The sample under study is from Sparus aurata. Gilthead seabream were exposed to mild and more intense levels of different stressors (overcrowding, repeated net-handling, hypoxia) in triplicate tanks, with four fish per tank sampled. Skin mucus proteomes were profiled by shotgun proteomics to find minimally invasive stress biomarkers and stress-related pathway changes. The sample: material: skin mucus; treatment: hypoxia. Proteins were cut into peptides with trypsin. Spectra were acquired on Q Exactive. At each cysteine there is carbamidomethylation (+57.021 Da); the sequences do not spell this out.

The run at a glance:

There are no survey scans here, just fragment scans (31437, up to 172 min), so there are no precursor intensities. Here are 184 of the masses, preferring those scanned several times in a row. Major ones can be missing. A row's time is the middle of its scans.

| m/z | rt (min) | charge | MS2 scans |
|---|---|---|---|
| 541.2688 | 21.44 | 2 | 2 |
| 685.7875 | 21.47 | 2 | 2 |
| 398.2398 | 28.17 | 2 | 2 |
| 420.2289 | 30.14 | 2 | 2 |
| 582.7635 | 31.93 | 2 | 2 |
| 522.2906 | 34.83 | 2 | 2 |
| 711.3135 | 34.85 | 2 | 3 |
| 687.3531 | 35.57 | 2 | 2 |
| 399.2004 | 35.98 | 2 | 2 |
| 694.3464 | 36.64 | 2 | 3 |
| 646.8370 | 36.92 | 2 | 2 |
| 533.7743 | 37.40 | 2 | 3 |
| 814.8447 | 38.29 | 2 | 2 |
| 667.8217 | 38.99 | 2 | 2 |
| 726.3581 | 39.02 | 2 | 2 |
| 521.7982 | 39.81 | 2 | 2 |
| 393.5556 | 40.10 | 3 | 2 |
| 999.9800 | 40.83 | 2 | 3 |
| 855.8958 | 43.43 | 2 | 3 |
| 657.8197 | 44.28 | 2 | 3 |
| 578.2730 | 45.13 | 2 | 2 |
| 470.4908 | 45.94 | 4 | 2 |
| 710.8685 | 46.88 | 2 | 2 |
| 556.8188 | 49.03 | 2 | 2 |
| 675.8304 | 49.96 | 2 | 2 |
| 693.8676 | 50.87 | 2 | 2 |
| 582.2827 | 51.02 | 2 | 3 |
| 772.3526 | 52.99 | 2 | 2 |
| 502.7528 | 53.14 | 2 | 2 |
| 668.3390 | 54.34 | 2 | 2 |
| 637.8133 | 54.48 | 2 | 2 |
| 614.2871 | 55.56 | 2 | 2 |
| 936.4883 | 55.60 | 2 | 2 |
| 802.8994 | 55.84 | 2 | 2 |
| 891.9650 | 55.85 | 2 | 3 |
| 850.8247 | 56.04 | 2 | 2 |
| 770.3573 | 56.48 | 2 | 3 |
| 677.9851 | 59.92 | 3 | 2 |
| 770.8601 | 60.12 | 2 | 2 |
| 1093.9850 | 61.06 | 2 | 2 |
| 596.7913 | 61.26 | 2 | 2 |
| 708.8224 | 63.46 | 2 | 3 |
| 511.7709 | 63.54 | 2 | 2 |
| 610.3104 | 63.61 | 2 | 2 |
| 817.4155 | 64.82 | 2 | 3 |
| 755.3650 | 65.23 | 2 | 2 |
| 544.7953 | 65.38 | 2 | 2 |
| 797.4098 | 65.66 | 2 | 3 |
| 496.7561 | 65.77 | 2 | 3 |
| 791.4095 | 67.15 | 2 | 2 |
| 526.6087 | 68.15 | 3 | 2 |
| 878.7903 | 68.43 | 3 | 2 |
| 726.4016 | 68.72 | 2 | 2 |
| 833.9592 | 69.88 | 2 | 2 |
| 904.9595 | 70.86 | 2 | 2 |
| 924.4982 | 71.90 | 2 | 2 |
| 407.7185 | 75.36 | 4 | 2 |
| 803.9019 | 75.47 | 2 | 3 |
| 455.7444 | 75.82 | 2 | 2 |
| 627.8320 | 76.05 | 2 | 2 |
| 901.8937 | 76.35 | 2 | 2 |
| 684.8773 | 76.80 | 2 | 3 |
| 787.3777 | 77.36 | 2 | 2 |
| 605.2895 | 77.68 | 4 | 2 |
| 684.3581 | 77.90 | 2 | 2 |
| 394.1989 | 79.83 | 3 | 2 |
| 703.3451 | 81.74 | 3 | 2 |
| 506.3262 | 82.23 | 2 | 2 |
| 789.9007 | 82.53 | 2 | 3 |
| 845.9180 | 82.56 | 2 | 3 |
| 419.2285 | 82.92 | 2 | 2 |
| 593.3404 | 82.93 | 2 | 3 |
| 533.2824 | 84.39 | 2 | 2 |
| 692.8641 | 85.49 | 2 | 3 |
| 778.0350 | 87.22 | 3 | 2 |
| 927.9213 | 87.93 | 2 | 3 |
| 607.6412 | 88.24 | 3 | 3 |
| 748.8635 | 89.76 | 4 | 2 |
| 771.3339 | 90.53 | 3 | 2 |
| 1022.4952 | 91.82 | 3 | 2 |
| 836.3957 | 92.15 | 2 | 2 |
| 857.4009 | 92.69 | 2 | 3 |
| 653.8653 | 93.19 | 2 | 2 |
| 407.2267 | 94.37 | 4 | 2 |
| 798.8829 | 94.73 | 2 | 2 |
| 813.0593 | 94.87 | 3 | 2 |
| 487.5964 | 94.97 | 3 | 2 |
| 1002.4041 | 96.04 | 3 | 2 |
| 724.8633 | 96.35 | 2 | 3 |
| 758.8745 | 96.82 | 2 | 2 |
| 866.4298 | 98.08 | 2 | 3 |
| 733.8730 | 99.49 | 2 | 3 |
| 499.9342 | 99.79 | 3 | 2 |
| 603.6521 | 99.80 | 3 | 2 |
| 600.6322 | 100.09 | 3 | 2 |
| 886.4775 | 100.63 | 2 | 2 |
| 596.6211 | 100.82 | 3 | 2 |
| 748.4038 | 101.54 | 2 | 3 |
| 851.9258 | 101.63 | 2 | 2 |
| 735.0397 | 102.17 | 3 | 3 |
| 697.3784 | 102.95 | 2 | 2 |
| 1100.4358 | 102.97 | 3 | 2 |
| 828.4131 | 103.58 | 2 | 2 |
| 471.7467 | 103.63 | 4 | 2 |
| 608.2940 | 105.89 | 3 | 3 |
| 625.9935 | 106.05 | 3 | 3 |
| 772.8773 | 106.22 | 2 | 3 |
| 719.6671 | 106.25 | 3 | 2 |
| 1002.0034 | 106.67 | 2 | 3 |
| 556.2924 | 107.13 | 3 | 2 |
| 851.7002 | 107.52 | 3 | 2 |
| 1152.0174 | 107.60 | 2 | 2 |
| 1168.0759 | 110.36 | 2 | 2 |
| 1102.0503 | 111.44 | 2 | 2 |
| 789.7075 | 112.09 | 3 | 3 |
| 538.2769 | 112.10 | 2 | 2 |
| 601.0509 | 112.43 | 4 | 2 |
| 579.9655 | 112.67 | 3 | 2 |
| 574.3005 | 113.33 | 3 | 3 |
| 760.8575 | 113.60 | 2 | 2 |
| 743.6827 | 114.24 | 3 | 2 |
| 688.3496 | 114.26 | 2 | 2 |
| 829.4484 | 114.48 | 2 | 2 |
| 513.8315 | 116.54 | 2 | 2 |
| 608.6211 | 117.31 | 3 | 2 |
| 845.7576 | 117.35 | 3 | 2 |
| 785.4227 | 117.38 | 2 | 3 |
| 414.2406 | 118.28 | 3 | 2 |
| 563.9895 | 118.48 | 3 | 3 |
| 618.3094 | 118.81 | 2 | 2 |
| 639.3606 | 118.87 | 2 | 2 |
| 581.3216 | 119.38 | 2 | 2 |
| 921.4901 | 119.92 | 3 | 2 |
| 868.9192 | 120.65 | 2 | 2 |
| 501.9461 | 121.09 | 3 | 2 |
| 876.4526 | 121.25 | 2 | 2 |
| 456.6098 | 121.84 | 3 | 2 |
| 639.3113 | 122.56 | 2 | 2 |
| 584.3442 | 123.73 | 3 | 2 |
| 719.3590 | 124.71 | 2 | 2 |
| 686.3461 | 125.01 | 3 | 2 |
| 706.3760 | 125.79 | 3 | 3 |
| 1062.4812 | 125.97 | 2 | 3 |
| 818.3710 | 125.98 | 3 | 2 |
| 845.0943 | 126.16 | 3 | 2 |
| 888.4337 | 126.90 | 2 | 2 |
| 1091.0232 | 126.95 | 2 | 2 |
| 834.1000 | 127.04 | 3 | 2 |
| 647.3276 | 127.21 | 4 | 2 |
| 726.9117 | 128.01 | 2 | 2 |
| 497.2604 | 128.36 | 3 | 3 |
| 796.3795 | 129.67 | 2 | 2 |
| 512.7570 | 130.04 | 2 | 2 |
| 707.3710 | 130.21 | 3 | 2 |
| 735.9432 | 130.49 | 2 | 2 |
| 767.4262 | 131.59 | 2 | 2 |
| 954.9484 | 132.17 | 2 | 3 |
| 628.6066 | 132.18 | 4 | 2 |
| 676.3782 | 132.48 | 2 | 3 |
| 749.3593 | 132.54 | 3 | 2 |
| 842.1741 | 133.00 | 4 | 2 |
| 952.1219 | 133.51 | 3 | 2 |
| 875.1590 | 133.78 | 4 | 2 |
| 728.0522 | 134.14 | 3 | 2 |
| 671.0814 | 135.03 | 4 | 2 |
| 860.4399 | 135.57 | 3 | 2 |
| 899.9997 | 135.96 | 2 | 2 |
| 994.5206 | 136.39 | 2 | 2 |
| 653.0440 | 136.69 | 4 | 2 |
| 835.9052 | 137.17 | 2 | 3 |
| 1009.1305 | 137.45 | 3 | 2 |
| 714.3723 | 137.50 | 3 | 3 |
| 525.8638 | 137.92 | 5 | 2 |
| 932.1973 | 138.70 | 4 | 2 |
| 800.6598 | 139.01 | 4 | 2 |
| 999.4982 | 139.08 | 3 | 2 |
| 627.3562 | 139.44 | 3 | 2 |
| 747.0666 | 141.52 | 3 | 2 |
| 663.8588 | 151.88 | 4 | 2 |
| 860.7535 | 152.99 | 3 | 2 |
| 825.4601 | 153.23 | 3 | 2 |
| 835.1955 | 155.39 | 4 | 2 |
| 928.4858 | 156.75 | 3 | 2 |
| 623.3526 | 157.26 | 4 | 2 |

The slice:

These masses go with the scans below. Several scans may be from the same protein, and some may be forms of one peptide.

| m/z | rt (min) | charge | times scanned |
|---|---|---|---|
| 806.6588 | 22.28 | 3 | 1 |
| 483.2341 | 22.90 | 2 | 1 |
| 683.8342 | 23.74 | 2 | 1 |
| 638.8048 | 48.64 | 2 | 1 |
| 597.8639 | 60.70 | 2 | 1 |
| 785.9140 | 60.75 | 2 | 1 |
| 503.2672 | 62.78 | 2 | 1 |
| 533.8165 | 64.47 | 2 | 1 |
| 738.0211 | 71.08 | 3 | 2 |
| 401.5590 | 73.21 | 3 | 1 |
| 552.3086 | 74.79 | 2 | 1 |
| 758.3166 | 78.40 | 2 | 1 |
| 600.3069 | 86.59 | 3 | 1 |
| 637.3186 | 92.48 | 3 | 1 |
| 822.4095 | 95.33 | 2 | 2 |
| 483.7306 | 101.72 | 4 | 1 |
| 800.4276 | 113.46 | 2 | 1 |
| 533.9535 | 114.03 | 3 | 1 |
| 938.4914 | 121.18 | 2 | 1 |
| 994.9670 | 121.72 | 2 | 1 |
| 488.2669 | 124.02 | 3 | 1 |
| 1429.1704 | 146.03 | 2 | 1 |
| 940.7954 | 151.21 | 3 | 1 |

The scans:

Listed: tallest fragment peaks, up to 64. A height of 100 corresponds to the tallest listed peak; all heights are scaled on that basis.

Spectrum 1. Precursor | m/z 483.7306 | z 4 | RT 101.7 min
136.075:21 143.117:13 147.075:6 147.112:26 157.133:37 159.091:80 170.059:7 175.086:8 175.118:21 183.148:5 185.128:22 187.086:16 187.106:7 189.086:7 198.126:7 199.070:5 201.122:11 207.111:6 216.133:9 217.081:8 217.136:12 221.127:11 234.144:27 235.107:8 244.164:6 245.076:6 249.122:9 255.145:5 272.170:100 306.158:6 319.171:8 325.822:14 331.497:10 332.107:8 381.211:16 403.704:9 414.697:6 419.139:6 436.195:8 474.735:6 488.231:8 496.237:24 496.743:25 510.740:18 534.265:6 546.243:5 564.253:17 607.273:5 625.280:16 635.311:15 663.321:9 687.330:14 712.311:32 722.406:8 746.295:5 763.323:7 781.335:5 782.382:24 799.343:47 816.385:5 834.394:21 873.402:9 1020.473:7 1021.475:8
Peaks accounted for:
159.09,imm W
799.34,y7
712.31,y6
234.14,y2
147.11,y1
496.24,y4
834.39,b7
510.74,b8^2
381.21,y3
625.28,y5
687.33,b6
216.13,y2-18
1021.48,b8 M+1
332.11,SED internal
1020.47,b8
534.27,FWIS internal
419.14,SSED internal
781.34,y7-18
607.27,y5-18
816.39,b7-18
What it could be:
- KKEDGEFWISSEDFSK (0.99)

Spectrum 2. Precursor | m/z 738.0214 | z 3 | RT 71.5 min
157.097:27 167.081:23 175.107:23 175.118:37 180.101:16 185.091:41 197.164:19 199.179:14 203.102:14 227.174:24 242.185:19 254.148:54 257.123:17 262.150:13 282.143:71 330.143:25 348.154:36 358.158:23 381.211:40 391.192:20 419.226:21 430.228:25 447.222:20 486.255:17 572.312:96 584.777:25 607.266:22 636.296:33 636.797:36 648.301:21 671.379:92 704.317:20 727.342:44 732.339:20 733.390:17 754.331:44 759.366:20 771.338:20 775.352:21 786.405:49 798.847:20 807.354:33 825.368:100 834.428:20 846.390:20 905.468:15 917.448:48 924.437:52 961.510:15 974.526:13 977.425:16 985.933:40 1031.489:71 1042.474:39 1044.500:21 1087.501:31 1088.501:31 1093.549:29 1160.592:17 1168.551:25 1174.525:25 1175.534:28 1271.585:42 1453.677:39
Peaks accounted for:
572.31,y5
671.38,y6
1031.49,y9
786.41,y7
917.45,y8
727.34,y13^2
185.09,PS internal
985.93,y17^2
1042.47,y18^2
1453.68,y13
175.12,y1
807.35,y14^2
157.10,PS-28 internal
1168.55,y10
584.78,y10^2
358.16,LED internal
167.08,PS-18 internal
648.30,b11^2
1044.50,b9
771.34,b13^2
759.37,b6
798.85,y14-17^2
732.34,precursor-17^3
242.19,b2
486.26,b4
977.43,y17-17^2
262.15,y2
What it could be:
- KLEDICPSTHNMDVPNVSR (0.99)

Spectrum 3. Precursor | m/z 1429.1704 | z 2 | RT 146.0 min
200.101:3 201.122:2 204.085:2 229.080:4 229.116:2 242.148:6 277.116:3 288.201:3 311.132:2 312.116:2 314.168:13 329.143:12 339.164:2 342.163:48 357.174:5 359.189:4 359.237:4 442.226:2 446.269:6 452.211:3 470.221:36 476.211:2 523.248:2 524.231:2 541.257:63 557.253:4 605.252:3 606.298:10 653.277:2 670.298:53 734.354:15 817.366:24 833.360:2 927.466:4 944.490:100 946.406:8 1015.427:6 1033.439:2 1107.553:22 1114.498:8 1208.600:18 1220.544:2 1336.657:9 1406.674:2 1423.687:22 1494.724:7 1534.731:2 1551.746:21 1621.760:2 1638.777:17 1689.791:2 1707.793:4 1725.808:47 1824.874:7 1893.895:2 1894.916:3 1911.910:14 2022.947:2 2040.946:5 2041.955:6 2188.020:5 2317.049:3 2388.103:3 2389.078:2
Peaks accounted for:
944.49,y8
541.26,b5
670.30,b6
342.16,b3
1725.81,y16
470.22,b4
817.37,b7
1423.69,y12
1107.55,y9
1551.75,y14
1208.60,y10
1638.78,y15
734.35,y6
1911.91,y18
314.17,a3
329.14,QAE internal
606.30,y5
1336.66,y11
946.41,b8
1114.50,b10-18
1824.87,y17
1494.72,y13
2041.96,y19 M+1
242.15,LQ internal
446.27,y4
1015.43,b9-18
357.17,DLQ internal
2188.02,y20
2040.95,y19
229.08,b2
359.24,y3
927.47,y8-17
1707.79,y16-18
288.20,y2
452.21,b4-18
2317.05,y21
277.12,EF internal
2388.10,y22
200.10,QA internal
476.21,QAEF internal
229.12,DL internal
1033.44,b9
1893.90,y18-18
523.25,b5-18
201.12,DL-28 internal
1406.67,y12-17
311.13,QAE-18 internal
653.28,b6-17
442.23,a4
1534.73,y14-17
1621.76,y15-17
524.23,b5-17
2022.95,y19-18
What it could be:
- (+42.01)-ADLQAEFESVSSGASQTYPIQCSALR (0.99)

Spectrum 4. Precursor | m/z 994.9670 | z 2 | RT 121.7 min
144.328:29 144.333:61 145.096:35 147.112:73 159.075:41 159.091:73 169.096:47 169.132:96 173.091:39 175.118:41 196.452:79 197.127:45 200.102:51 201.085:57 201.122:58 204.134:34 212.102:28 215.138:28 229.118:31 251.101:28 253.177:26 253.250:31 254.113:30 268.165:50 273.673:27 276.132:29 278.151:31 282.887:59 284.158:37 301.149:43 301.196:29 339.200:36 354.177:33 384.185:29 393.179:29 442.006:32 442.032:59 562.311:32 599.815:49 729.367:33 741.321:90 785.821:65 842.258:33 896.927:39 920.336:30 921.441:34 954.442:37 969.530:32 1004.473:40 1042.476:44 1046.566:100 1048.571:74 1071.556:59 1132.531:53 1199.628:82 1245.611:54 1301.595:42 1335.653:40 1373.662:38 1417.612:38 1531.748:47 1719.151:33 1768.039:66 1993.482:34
Peaks accounted for:
159.09,imm W
201.09,b2
1245.61,y10
1132.53,y9
1531.75,y13
175.12,y1
1004.47,y8
173.09,a2
1373.66,y11
What it could be:
- AEEGAGTQLQQAEDWLSR (0.90)

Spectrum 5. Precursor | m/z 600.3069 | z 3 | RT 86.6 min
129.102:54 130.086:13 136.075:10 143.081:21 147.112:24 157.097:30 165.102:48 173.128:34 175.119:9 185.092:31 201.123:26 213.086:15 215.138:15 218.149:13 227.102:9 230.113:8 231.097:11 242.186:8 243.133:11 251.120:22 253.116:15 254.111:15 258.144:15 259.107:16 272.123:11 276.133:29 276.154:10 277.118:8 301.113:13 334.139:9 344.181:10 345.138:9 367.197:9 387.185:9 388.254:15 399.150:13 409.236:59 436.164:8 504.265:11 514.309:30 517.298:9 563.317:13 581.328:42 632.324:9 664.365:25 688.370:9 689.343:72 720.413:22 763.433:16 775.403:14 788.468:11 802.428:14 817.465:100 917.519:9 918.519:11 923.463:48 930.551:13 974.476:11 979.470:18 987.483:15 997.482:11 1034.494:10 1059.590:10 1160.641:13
Peaks accounted for:
689.34,y6
129.10,y1-18
581.33,b5-18
147.11,y1
979.47,b9-18
258.14,y2-18
802.43,y7
399.15,PEGD internal
301.11,GQD internal
130.09,y1-17
504.27,y4
974.48,y9
997.48,b9
276.15,y2
632.32,y5
What it could be:
- EDLKLPEGDLGQDIEK (0.90)
Looks chimeric with: SPSILETLTHTQTPDSSSPNRK (4+, m/z 599.81): b2 185.09, b3 272.12, y4 514.31, y6 688.37, y7 775.40, y9 987.48

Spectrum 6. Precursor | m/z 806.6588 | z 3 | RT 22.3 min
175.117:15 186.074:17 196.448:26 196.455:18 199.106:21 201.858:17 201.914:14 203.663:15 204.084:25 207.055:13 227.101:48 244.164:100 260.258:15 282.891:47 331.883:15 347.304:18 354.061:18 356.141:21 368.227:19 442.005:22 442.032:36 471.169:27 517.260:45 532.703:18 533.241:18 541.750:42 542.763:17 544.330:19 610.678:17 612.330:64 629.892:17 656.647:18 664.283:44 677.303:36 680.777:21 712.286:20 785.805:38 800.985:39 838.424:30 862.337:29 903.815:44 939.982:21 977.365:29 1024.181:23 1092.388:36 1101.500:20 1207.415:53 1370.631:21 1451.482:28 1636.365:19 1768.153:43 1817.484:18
Peaks accounted for:
244.16,y2
612.33,b5
1207.42,y11
227.10,EP internal
517.26,y5
903.82,y16^2
541.75,b9^2
1092.39,y10
838.42,b7
862.34,y8
977.37,y9
1451.48,y13
471.17,PEED internal
199.11,EP-28 internal
356.14,EPE internal
712.29,b12-18^2
368.23,b3-18
533.24,b9-17^2
What it could be:
- KKEPEPEEDEDDDDDDGSEPK (0.99)

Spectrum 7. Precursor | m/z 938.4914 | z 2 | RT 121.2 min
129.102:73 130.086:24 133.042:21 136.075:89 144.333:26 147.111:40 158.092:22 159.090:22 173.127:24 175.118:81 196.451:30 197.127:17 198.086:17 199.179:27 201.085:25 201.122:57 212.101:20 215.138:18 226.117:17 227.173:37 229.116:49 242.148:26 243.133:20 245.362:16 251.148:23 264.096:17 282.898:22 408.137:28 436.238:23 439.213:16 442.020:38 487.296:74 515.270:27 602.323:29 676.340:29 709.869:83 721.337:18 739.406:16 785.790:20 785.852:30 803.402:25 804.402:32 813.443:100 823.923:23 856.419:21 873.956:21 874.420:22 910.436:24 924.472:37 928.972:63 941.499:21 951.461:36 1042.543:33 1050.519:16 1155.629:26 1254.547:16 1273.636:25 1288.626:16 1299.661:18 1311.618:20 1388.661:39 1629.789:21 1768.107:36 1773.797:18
Peaks accounted for:
813.44,y8
136.08,imm Y
129.10,y1-18
201.12,b2
147.11,y1
924.47,y9-17
1042.54,y10
408.14,YED internal
1155.63,y11
130.09,y1-17
173.13,a2
941.50,y9
721.34,b6
226.12,PGA internal
1288.63,b12
What it could be:
- SLYEDILTQPGAQEALK (0.90)
Looks chimeric with: EVIDIFEGVRDDQALR (2+, m/z 937.98): y1 175.12, b2 229.12, y4 487.30, y5 602.32, b11 1273.64, b12 1388.66

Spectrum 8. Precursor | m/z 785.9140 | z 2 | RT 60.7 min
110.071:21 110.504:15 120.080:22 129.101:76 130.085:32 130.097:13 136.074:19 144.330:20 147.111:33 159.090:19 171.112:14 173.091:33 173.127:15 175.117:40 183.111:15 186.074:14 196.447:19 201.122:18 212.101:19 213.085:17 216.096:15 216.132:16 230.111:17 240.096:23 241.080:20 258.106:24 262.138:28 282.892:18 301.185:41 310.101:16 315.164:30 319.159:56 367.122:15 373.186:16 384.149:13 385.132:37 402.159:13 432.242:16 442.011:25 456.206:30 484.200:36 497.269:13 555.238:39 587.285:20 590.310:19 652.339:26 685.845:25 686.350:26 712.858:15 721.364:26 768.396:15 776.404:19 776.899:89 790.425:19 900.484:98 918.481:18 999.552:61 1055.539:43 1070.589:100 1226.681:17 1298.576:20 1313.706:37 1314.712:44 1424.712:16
Peaks accounted for:
1070.59,y10
900.48,y8
776.90,precursor-18^2
999.55,y9
1314.71,y13 M+1
175.12,y1
555.24,b6-17
1313.71,y13
385.13,b4-17
484.20,b5-17
315.16,TVN internal
686.35,y6
258.11,b2
240.10,b2-18
241.08,b2-17
587.29,y5
230.11,a2
1226.68,y12
402.16,b4
384.15,b4-18
What it could be:
- QESGVAVLTVNNPSR (0.99)

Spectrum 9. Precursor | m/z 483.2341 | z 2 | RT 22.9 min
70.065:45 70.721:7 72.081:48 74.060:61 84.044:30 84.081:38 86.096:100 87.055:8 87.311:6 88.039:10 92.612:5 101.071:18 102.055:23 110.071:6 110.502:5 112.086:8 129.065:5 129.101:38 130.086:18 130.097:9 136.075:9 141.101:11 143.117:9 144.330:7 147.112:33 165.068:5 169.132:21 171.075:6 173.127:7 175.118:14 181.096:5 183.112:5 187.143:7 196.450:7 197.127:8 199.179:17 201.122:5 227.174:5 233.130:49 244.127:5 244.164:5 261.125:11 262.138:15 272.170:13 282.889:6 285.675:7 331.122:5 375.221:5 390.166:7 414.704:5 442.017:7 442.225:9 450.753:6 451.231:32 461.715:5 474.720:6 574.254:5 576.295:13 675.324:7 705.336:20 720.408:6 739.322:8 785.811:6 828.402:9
Peaks accounted for:
86.10,imm L/I
233.13,a2
84.08,imm K-17
129.10,y1-18
147.11,y1
451.23,precursor-64^2
84.04,imm E-18
102.06,imm E
705.34,y6
130.09,y1-17
262.14,y2
576.30,y5
261.13,b2
88.04,imm D
87.06,imm N
197.13,b2-64
390.17,b3
474.72,precursor-17^2
244.13,y2-18
375.22,y3
331.12,ESN internal
What it could be:
- M(+15.99)LESNIDK (0.99)

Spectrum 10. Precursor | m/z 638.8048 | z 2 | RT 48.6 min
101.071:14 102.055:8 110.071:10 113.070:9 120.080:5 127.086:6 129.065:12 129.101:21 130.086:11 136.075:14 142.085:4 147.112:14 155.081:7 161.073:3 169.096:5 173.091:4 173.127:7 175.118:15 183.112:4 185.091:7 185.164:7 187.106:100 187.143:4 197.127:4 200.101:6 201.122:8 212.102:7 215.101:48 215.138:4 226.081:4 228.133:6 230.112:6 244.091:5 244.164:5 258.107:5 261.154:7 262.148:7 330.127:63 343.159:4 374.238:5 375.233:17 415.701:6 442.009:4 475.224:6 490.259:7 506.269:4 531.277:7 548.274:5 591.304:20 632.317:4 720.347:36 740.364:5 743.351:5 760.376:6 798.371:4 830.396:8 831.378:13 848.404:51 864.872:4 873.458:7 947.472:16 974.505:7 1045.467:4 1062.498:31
Peaks accounted for:
187.11,a2
330.13,b3
848.40,y7
215.10,b2
720.35,y6
1062.50,y9
591.30,y5
375.23,y3
947.47,y8
175.12,y1
101.07,imm Q
831.38,y7-17
201.12,LS internal
102.06,imm E
830.40,y7-18
173.13,LS-28 internal
262.15,y2
490.26,y4
228.13,VQ internal
415.70,y7-18^2
230.11,QE-28 internal
258.11,QE internal
343.16,DVQ internal
1045.47,y9-17
183.11,LS-18 internal
What it could be:
- DVDVQETDLSR (0.99)
Looks chimeric with: AGATTLQEELNK (2+, m/z 637.83): b2 129.07, y1 147.11, b3 200.10, y2 261.15, y3 374.24, y5 632.32, y6 760.38, y7 873.46, y8 974.51

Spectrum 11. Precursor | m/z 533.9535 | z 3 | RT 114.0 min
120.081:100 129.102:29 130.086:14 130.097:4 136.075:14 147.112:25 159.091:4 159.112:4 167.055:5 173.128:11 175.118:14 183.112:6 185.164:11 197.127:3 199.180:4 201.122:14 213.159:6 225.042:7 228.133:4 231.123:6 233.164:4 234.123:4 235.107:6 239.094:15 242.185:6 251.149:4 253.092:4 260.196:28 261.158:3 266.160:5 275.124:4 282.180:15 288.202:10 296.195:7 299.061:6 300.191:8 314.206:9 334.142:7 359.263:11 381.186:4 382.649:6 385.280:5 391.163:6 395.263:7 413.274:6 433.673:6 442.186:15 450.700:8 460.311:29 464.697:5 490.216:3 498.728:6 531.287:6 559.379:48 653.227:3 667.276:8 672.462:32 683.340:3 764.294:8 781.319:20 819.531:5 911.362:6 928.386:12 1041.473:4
Peaks accounted for:
120.08,imm F
559.38,y5
672.46,y6
129.10,y1-18
460.31,y4
260.20,y2
147.11,y1
781.32,b7
282.18,VTV-18 internal
130.09,y1-17
201.12,VT internal
928.39,b8
359.26,y3
173.13,VT-28 internal
185.16,LV-28 internal
314.21,LVT internal
667.28,b6
764.29,b7-17
300.19,VTV internal
296.20,LVT-18 internal
334.14,b6^2
213.16,LV internal
183.11,VT-18 internal
391.16,b7^2
242.19,y2-18
413.27,LVTV internal
382.65,b7-17^2
911.36,b8-17
266.16,b2
819.53,y7
464.70,b8^2
233.16,FL-28 internal
1041.47,b9
381.19,b3
253.09,HD internal
261.16,FL internal
What it could be:
- KHDNGDNFLVTVLK (0.99)

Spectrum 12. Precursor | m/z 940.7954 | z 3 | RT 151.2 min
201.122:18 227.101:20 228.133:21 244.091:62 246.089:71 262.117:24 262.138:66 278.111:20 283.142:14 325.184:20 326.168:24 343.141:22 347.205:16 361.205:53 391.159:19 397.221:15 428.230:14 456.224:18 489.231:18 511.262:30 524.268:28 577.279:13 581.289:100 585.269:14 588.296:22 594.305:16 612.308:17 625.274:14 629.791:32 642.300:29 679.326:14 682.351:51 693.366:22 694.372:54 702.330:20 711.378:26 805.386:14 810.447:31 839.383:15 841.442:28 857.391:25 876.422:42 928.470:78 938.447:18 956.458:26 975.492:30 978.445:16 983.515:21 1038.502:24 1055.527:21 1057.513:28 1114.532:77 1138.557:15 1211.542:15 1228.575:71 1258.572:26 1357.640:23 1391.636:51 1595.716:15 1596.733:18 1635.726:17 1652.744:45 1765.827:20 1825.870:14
Peaks accounted for:
581.29,y5
928.47,y8
1114.53,y10
246.09,b2
1228.58,y11
262.14,y2
694.37,y6
361.21,y3
1391.64,y12
1652.74,y15
511.26,NPLW internal
642.30,b5
524.27,y4
841.44,y7
1057.51,y9
711.38,PLWNTV internal
956.46,b8
857.39,b7
262.12,GGF internal
1038.50,b9-17
343.14,b3
228.13,IGG internal
1055.53,b9
1765.83,y16
325.18,NPL internal
278.11,YN internal
201.12,TV internal
456.22,b4
938.45,b8-18
1596.73,y14 M+1
1635.73,y15-17
612.31,PLWNT internal
1595.72,y14
1211.54,y11-17
397.22,PLW internal
839.38,b7-18
428.23,a4
625.27,b5-17
What it could be:
- MNPLWNTVVIGGFYNGESFLGYVDK (0.99)

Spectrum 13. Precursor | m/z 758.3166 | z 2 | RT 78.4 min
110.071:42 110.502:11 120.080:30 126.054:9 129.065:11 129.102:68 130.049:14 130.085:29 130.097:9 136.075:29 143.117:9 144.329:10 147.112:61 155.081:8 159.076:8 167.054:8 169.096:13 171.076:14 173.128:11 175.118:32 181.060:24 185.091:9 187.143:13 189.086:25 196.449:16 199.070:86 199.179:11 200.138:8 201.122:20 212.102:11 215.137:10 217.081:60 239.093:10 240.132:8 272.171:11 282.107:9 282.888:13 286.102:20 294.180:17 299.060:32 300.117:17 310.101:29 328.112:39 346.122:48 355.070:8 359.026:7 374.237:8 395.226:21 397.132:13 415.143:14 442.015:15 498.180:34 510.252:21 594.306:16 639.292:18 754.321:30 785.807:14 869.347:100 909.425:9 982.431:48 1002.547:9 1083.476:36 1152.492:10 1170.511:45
Peaks accounted for:
869.35,y7
199.07,b2-18
129.10,y1-18
147.11,y1
217.08,b2
346.12,b3
982.43,y8
1170.51,y10
328.11,b3-18
1083.48,y9
120.08,imm F
754.32,y6
130.09,y1-17
189.09,a2
510.25,y4
395.23,y3
639.29,y5
294.18,y2
130.05,b1
415.14,b4-18
187.14,TL-28 internal
1152.49,y10-18
215.14,TL internal
What it could be:
- (+42.01)-SSESTLDDEDTFK (0.99)

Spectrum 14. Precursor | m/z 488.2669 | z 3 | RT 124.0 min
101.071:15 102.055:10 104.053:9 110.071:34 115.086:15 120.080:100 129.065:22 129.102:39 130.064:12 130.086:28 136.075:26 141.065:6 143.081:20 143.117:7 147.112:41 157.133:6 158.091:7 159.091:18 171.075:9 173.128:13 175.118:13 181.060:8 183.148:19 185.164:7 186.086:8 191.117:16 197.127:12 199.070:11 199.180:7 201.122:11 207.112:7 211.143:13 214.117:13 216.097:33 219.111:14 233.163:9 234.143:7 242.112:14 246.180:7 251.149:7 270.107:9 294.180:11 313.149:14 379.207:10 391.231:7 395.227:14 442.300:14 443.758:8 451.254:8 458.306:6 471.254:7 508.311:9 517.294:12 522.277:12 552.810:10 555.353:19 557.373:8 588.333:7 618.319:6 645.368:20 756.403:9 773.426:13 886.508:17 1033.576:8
Peaks accounted for: none made
What it could be: no confident match

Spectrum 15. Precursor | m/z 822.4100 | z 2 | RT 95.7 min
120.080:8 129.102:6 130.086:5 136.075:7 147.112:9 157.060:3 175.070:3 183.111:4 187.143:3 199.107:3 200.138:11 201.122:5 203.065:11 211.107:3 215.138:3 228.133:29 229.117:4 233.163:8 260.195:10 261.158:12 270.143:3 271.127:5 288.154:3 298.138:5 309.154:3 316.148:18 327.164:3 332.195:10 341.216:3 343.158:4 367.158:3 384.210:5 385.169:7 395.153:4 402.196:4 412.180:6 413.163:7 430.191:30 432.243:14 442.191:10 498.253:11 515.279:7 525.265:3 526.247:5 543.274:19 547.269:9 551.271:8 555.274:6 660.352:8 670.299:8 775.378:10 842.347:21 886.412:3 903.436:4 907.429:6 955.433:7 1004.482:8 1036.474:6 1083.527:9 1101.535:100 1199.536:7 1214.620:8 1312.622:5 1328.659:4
Peaks accounted for:
261.16,b2
332.20,b3
147.11,y1
120.08,imm F
233.16,a2
1199.54,y10
136.08,imm Y
1036.47,y9
129.10,y1-18
907.43,y8
1312.62,y11
130.09,y1-17
What it could be:
- LFALYESETSQEVK (0.90)

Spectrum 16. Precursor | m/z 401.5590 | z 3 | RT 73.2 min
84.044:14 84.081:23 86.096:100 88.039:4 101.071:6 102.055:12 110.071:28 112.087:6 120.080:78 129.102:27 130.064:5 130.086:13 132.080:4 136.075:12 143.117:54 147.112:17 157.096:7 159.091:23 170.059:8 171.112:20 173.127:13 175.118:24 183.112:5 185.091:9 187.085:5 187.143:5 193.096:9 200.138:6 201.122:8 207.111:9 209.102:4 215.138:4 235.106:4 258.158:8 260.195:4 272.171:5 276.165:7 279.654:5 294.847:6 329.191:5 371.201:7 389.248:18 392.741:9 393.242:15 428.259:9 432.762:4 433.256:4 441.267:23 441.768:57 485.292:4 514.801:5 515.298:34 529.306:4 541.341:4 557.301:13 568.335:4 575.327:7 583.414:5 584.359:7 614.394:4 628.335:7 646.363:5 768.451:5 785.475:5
Peaks accounted for:
86.10,imm L/I
175.12,y1
159.09,imm W
389.25,y3
84.04,imm E-18
557.30,b5
102.06,imm E
428.26,b4
276.17,y2
575.33,y4
628.34,b6
112.09,imm R-17
279.65,y4-17^2
646.36,y5
329.19,b3
529.31,a5
What it could be:
- RATVEAWLTR (0.99)

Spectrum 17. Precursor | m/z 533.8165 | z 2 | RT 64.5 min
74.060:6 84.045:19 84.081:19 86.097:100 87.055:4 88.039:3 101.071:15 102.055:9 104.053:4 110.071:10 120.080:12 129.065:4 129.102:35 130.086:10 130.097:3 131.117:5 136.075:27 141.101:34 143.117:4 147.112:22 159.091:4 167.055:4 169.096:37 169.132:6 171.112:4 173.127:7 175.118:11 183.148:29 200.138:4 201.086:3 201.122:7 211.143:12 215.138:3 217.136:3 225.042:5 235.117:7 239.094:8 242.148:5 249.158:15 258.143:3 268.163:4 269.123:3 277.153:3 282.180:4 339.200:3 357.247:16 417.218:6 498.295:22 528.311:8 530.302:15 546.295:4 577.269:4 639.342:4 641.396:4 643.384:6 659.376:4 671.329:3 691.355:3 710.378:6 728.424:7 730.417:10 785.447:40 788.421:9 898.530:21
Peaks accounted for:
86.10,imm L/I
785.45,y8
169.10,b2
129.10,y1-18
141.10,a2
183.15,PL-28 internal
498.30,y10^2
147.11,y1
898.53,y9
84.08,imm K-17
357.25,y3
211.14,PL internal
130.09,y1-17
528.31,y5
173.13,SI-28 internal
728.42,y7
201.12,SI internal
710.38,b8
282.18,b3
143.12,LG-28 internal
87.06,imm N
268.16,PLG internal
641.40,y6
171.11,LG internal
339.20,b4
258.14,LGS internal
269.12,GNP internal
What it could be:
- APLGSIGNPIK (0.99)

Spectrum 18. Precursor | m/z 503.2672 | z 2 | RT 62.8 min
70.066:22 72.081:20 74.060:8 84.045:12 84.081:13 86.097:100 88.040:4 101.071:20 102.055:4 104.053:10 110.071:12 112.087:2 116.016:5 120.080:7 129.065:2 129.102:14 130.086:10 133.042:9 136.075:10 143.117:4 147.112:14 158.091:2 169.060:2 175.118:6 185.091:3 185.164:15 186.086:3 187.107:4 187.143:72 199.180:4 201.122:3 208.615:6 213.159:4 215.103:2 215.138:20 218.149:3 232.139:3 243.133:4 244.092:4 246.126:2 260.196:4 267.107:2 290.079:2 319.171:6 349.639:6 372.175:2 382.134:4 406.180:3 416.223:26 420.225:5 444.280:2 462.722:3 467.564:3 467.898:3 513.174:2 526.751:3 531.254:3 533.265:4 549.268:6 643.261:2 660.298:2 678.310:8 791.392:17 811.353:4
Peaks accounted for:
86.10,imm L/I
187.14,a2
215.14,b2
791.39,y6
129.10,y1-18
147.11,y1
84.08,imm K-17
84.05,imm E-18
130.09,y1-17
133.04,imm C(cam)
678.31,y5
74.06,a1
549.27,y4
420.23,y3
102.06,imm E
260.20,y2
243.13,LE internal
531.25,y4-18
372.18,LEE internal
660.30,y5-18
290.08,EC internal
What it could be:
- TLLEECLK (0.99)

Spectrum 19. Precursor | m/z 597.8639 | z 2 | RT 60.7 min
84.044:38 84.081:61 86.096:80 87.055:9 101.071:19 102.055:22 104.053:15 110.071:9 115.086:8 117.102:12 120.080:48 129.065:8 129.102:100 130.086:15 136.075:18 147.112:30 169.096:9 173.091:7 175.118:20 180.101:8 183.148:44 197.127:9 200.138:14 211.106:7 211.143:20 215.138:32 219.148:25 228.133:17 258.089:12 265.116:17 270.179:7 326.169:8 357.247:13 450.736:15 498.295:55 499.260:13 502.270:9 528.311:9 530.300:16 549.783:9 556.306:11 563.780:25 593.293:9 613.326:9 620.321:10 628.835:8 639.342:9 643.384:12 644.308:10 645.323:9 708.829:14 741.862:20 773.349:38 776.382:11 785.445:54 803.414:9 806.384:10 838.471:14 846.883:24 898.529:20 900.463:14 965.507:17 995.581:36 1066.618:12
Against scan 17, the neutral mass is about 128.09 Da heavier. Recurring here: that scan's y1, y3, y5, y8, y9 and y10^2. Moved by the same mass: that scan's b8 to 838.47 (b9 here).
Peaks accounted for:
129.10,y1-18
86.10,imm L/I
84.08,imm K-17
498.30,y10^2
785.45,y8
995.58,y10
147.11,y1
898.53,y9
130.09,y1-17
200.14,b2
838.47,b9
357.25,y3
1066.62,y11
528.31,y5
87.06,imm N
What it could be:
- KAPLGSIGNPIK (0.99)
Looks chimeric with: EYPCLAAVNR (2+, m/z 596.79): y1 175.12, y5 530.30, y6 643.38, y7 803.41, y8 900.46

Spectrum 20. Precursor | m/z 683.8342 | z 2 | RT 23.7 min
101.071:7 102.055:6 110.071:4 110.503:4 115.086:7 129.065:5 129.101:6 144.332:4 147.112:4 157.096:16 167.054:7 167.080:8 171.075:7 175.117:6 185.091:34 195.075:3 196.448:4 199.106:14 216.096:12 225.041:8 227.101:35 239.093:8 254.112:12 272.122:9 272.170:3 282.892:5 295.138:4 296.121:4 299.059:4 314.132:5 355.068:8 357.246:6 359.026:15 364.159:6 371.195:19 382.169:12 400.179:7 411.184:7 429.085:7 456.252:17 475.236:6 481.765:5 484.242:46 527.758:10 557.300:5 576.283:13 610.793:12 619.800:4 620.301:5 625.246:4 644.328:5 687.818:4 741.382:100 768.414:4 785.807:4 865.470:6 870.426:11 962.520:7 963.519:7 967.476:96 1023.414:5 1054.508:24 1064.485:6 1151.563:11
Peaks accounted for:
741.38,y7
967.48,y9
484.24,y9^2
227.10,PE internal
185.09,SP internal
1054.51,y10
371.20,y7^2
456.25,y4
157.10,SP-28 internal
199.11,TP internal
576.28,y11^2
254.11,SPS-18 internal
216.10,b3
382.17,b5-18
610.79,y12-18^2
870.43,y8
1151.56,y11
527.76,y10^2
272.12,SPS internal
167.08,SP-18 internal
101.07,a2
411.18,PSPE internal
400.18,b5
102.06,imm E
475.24,y9-18^2
175.12,y1
620.30,y12^2 M+1
129.07,b2
557.30,y5
644.33,y6
314.13,SPE internal
619.80,y12^2
296.12,SPE-18 internal
295.14,b4-18
272.17,y2
What it could be:
- AGSPSPEPSTPSPR (0.99)

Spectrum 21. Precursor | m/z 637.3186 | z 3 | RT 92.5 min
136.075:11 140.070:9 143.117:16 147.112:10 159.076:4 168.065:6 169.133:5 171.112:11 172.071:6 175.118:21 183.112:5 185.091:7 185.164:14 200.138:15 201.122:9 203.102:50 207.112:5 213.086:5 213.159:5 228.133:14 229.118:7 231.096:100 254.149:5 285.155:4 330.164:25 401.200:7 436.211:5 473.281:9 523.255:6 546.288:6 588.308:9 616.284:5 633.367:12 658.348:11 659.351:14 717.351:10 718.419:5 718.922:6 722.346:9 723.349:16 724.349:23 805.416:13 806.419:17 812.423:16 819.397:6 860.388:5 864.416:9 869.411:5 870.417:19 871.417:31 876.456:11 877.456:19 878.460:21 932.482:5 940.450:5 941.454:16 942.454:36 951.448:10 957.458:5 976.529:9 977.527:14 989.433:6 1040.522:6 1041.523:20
Peaks accounted for:
175.12,y1
870.42,y14^2
812.42,b7
143.12,a2
171.11,b2
717.35,y6
951.45,y8
588.31,y5
864.42,y7
473.28,y4
What it could be:
- AVIRENEFSFEDNAIR (0.99)

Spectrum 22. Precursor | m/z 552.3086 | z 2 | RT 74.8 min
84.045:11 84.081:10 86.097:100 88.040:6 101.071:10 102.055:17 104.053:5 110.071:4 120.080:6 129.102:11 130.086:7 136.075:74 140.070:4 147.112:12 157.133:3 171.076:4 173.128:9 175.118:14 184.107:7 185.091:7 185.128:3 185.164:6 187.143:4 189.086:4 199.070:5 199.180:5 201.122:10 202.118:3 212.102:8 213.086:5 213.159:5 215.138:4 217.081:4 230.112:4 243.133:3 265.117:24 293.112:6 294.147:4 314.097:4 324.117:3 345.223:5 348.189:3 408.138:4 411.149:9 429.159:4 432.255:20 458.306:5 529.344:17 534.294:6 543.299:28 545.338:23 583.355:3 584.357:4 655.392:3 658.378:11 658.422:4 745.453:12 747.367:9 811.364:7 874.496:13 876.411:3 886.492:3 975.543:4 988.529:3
Peaks accounted for:
86.10,imm L/I
543.30,precursor-18^2
545.34,y5
432.26,y4
102.06,imm E
175.12,y1
874.50,y8
745.45,y7
84.05,imm E-18
101.07,a1
201.12,SL internal
173.13,SL-28 internal
212.10,b2-18
199.07,ES-18 internal
213.09,b2-17
345.22,y3
217.08,ES internal
429.16,b4-17
189.09,ES-28 internal
975.54,y9
230.11,b2
658.42,y6
202.12,a2
What it could be:
- QTESLLSGLR (0.99)

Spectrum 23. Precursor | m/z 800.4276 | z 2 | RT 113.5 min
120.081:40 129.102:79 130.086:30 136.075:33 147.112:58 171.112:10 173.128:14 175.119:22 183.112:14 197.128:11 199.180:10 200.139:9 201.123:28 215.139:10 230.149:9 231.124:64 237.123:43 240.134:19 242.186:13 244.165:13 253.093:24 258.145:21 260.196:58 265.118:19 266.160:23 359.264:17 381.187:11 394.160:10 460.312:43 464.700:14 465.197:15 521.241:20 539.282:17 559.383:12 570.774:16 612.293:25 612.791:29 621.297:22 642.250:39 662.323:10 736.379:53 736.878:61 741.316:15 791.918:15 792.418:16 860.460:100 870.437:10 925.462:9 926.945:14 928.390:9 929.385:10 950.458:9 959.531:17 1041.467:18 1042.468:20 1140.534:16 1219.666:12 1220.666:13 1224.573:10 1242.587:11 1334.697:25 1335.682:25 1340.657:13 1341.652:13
Same neutral mass as scan 11, at another charge. The peaks in common include scan 11's b8, b8^2, b9, y1, y2, y3, y4 and y5.
Peaks accounted for:
129.10,y1-18
736.88,y13^2 M+1
147.11,y1
260.20,y2
736.38,y13^2
460.31,y4
120.08,imm F
130.09,y1-17
612.79,b11-18^2 M+1
201.12,VT internal
612.29,b11-18^2
1334.70,y12
253.09,HD internal
266.16,b2
621.30,b11^2
1042.47,b9 M+1
521.24,b9^2
1041.47,b9
359.26,y3
570.77,b10^2
792.42,precursor-17^2 M+1
1140.53,b10
465.20,b8^2 M+1
791.92,precursor-17^2
173.13,VT-28 internal
183.11,VT-18 internal
464.70,b8^2
1220.67,y11 M+1
1341.65,b12 M+1
242.19,y2-18
1340.66,b12
1219.67,y11
559.38,y5
381.19,b3
662.32,b12-17^2
1224.57,b11-17
929.39,b8 M+1
928.39,b8
What it could be:
- KHDNGDNFLVTVLK (0.99)

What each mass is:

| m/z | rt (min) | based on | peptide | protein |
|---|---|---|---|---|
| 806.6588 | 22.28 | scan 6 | KKEPEPEEDEDDDDDDGSEPK | CHD4 |
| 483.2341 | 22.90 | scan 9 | M(+15.99)LESNIDK | thiopurine S-methyltransferase (A0A671VXK9) |
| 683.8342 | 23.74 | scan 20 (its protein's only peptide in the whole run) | AGSPSPEPSTPSPR | bcl11bb (rests on one peptide) |
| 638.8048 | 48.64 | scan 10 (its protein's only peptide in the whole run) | DVDVQETDLSR | acss1 (rests on one peptide) |
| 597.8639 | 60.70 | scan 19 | KAPLGSIGNPIK | capn12 |
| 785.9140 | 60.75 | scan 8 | QESGVAVLTVNNPSR | ECHDC1 |
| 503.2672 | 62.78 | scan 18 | TLLEECLK | capn12 |
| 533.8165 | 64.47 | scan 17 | APLGSIGNPIK | capn12 |
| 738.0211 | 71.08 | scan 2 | KLEDICPSTHNMDVPNVSR | eif5a2 |
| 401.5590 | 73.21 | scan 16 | RATVEAWLTR | Signal transducer and activator of transcription (A0A671V3S9) |
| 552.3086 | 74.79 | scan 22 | QTESLLSGLR | capn12 |
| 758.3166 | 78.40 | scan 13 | (+42.01)-SSESTLDDEDTFK | MRE11 |
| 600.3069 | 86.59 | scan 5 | EDLKLPEGDLGQDIEK | eif5a2 |
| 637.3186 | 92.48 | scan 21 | AVIRENEFSFEDNAIR | CHD4 |
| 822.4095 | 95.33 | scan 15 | LFALYESETSQEVK | capn12 |
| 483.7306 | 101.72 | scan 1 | KKEDGEFWISSEDFSK | capn12 |
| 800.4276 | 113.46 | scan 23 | KHDNGDNFLVTVLK | eif5a2 |
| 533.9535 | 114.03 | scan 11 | KHDNGDNFLVTVLK | eif5a2 |
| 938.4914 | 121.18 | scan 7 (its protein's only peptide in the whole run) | SLYEDILTQPGAQEALK | EP400 (rests on one peptide) |
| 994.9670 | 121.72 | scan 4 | AEEGAGTQLQQAEDWLSR | ECHDC1 |
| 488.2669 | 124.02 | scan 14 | unassigned | - |
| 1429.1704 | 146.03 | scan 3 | (+42.01)-ADLQAEFESVSSGASQTYPIQCSALR | eif5a2 |
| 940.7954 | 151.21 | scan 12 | MNPLWNTVVIGGFYNGESFLGYVDK | Proteasome subunit beta type-4 (A0A024CHG3) |

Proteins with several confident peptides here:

- Scans 1, 15, 17, 18, 19 and 22: 6 peptides of Calpain 12 (capn12, A0A671VZW4). These scans cover residues 16-27, 35-42, 318-333, 630-639 and 706-719 of its 733 residues.
- Scans 2, 3, 5, 11 and 23: 4 peptides of Eukaryotic translation initiation factor 5A (eif5a2, A0A671YTM4). These scans cover residues 2-27, 69-87 and 111-140 of its 154 residues.
- Scans 4 and 8: 2 peptides of Ethylmalonyl-CoA decarboxylase (ECHDC1, A0A671XB29). These scans cover residues 88-102 and 266-283 of its 338 residues.
- Scans 6 and 21: 2 peptides of Chromodomain helicase DNA binding protein 4a (CHD4, A0A671WNP1). These scans cover residues 125-145 and 820-835 of its 1936 residues.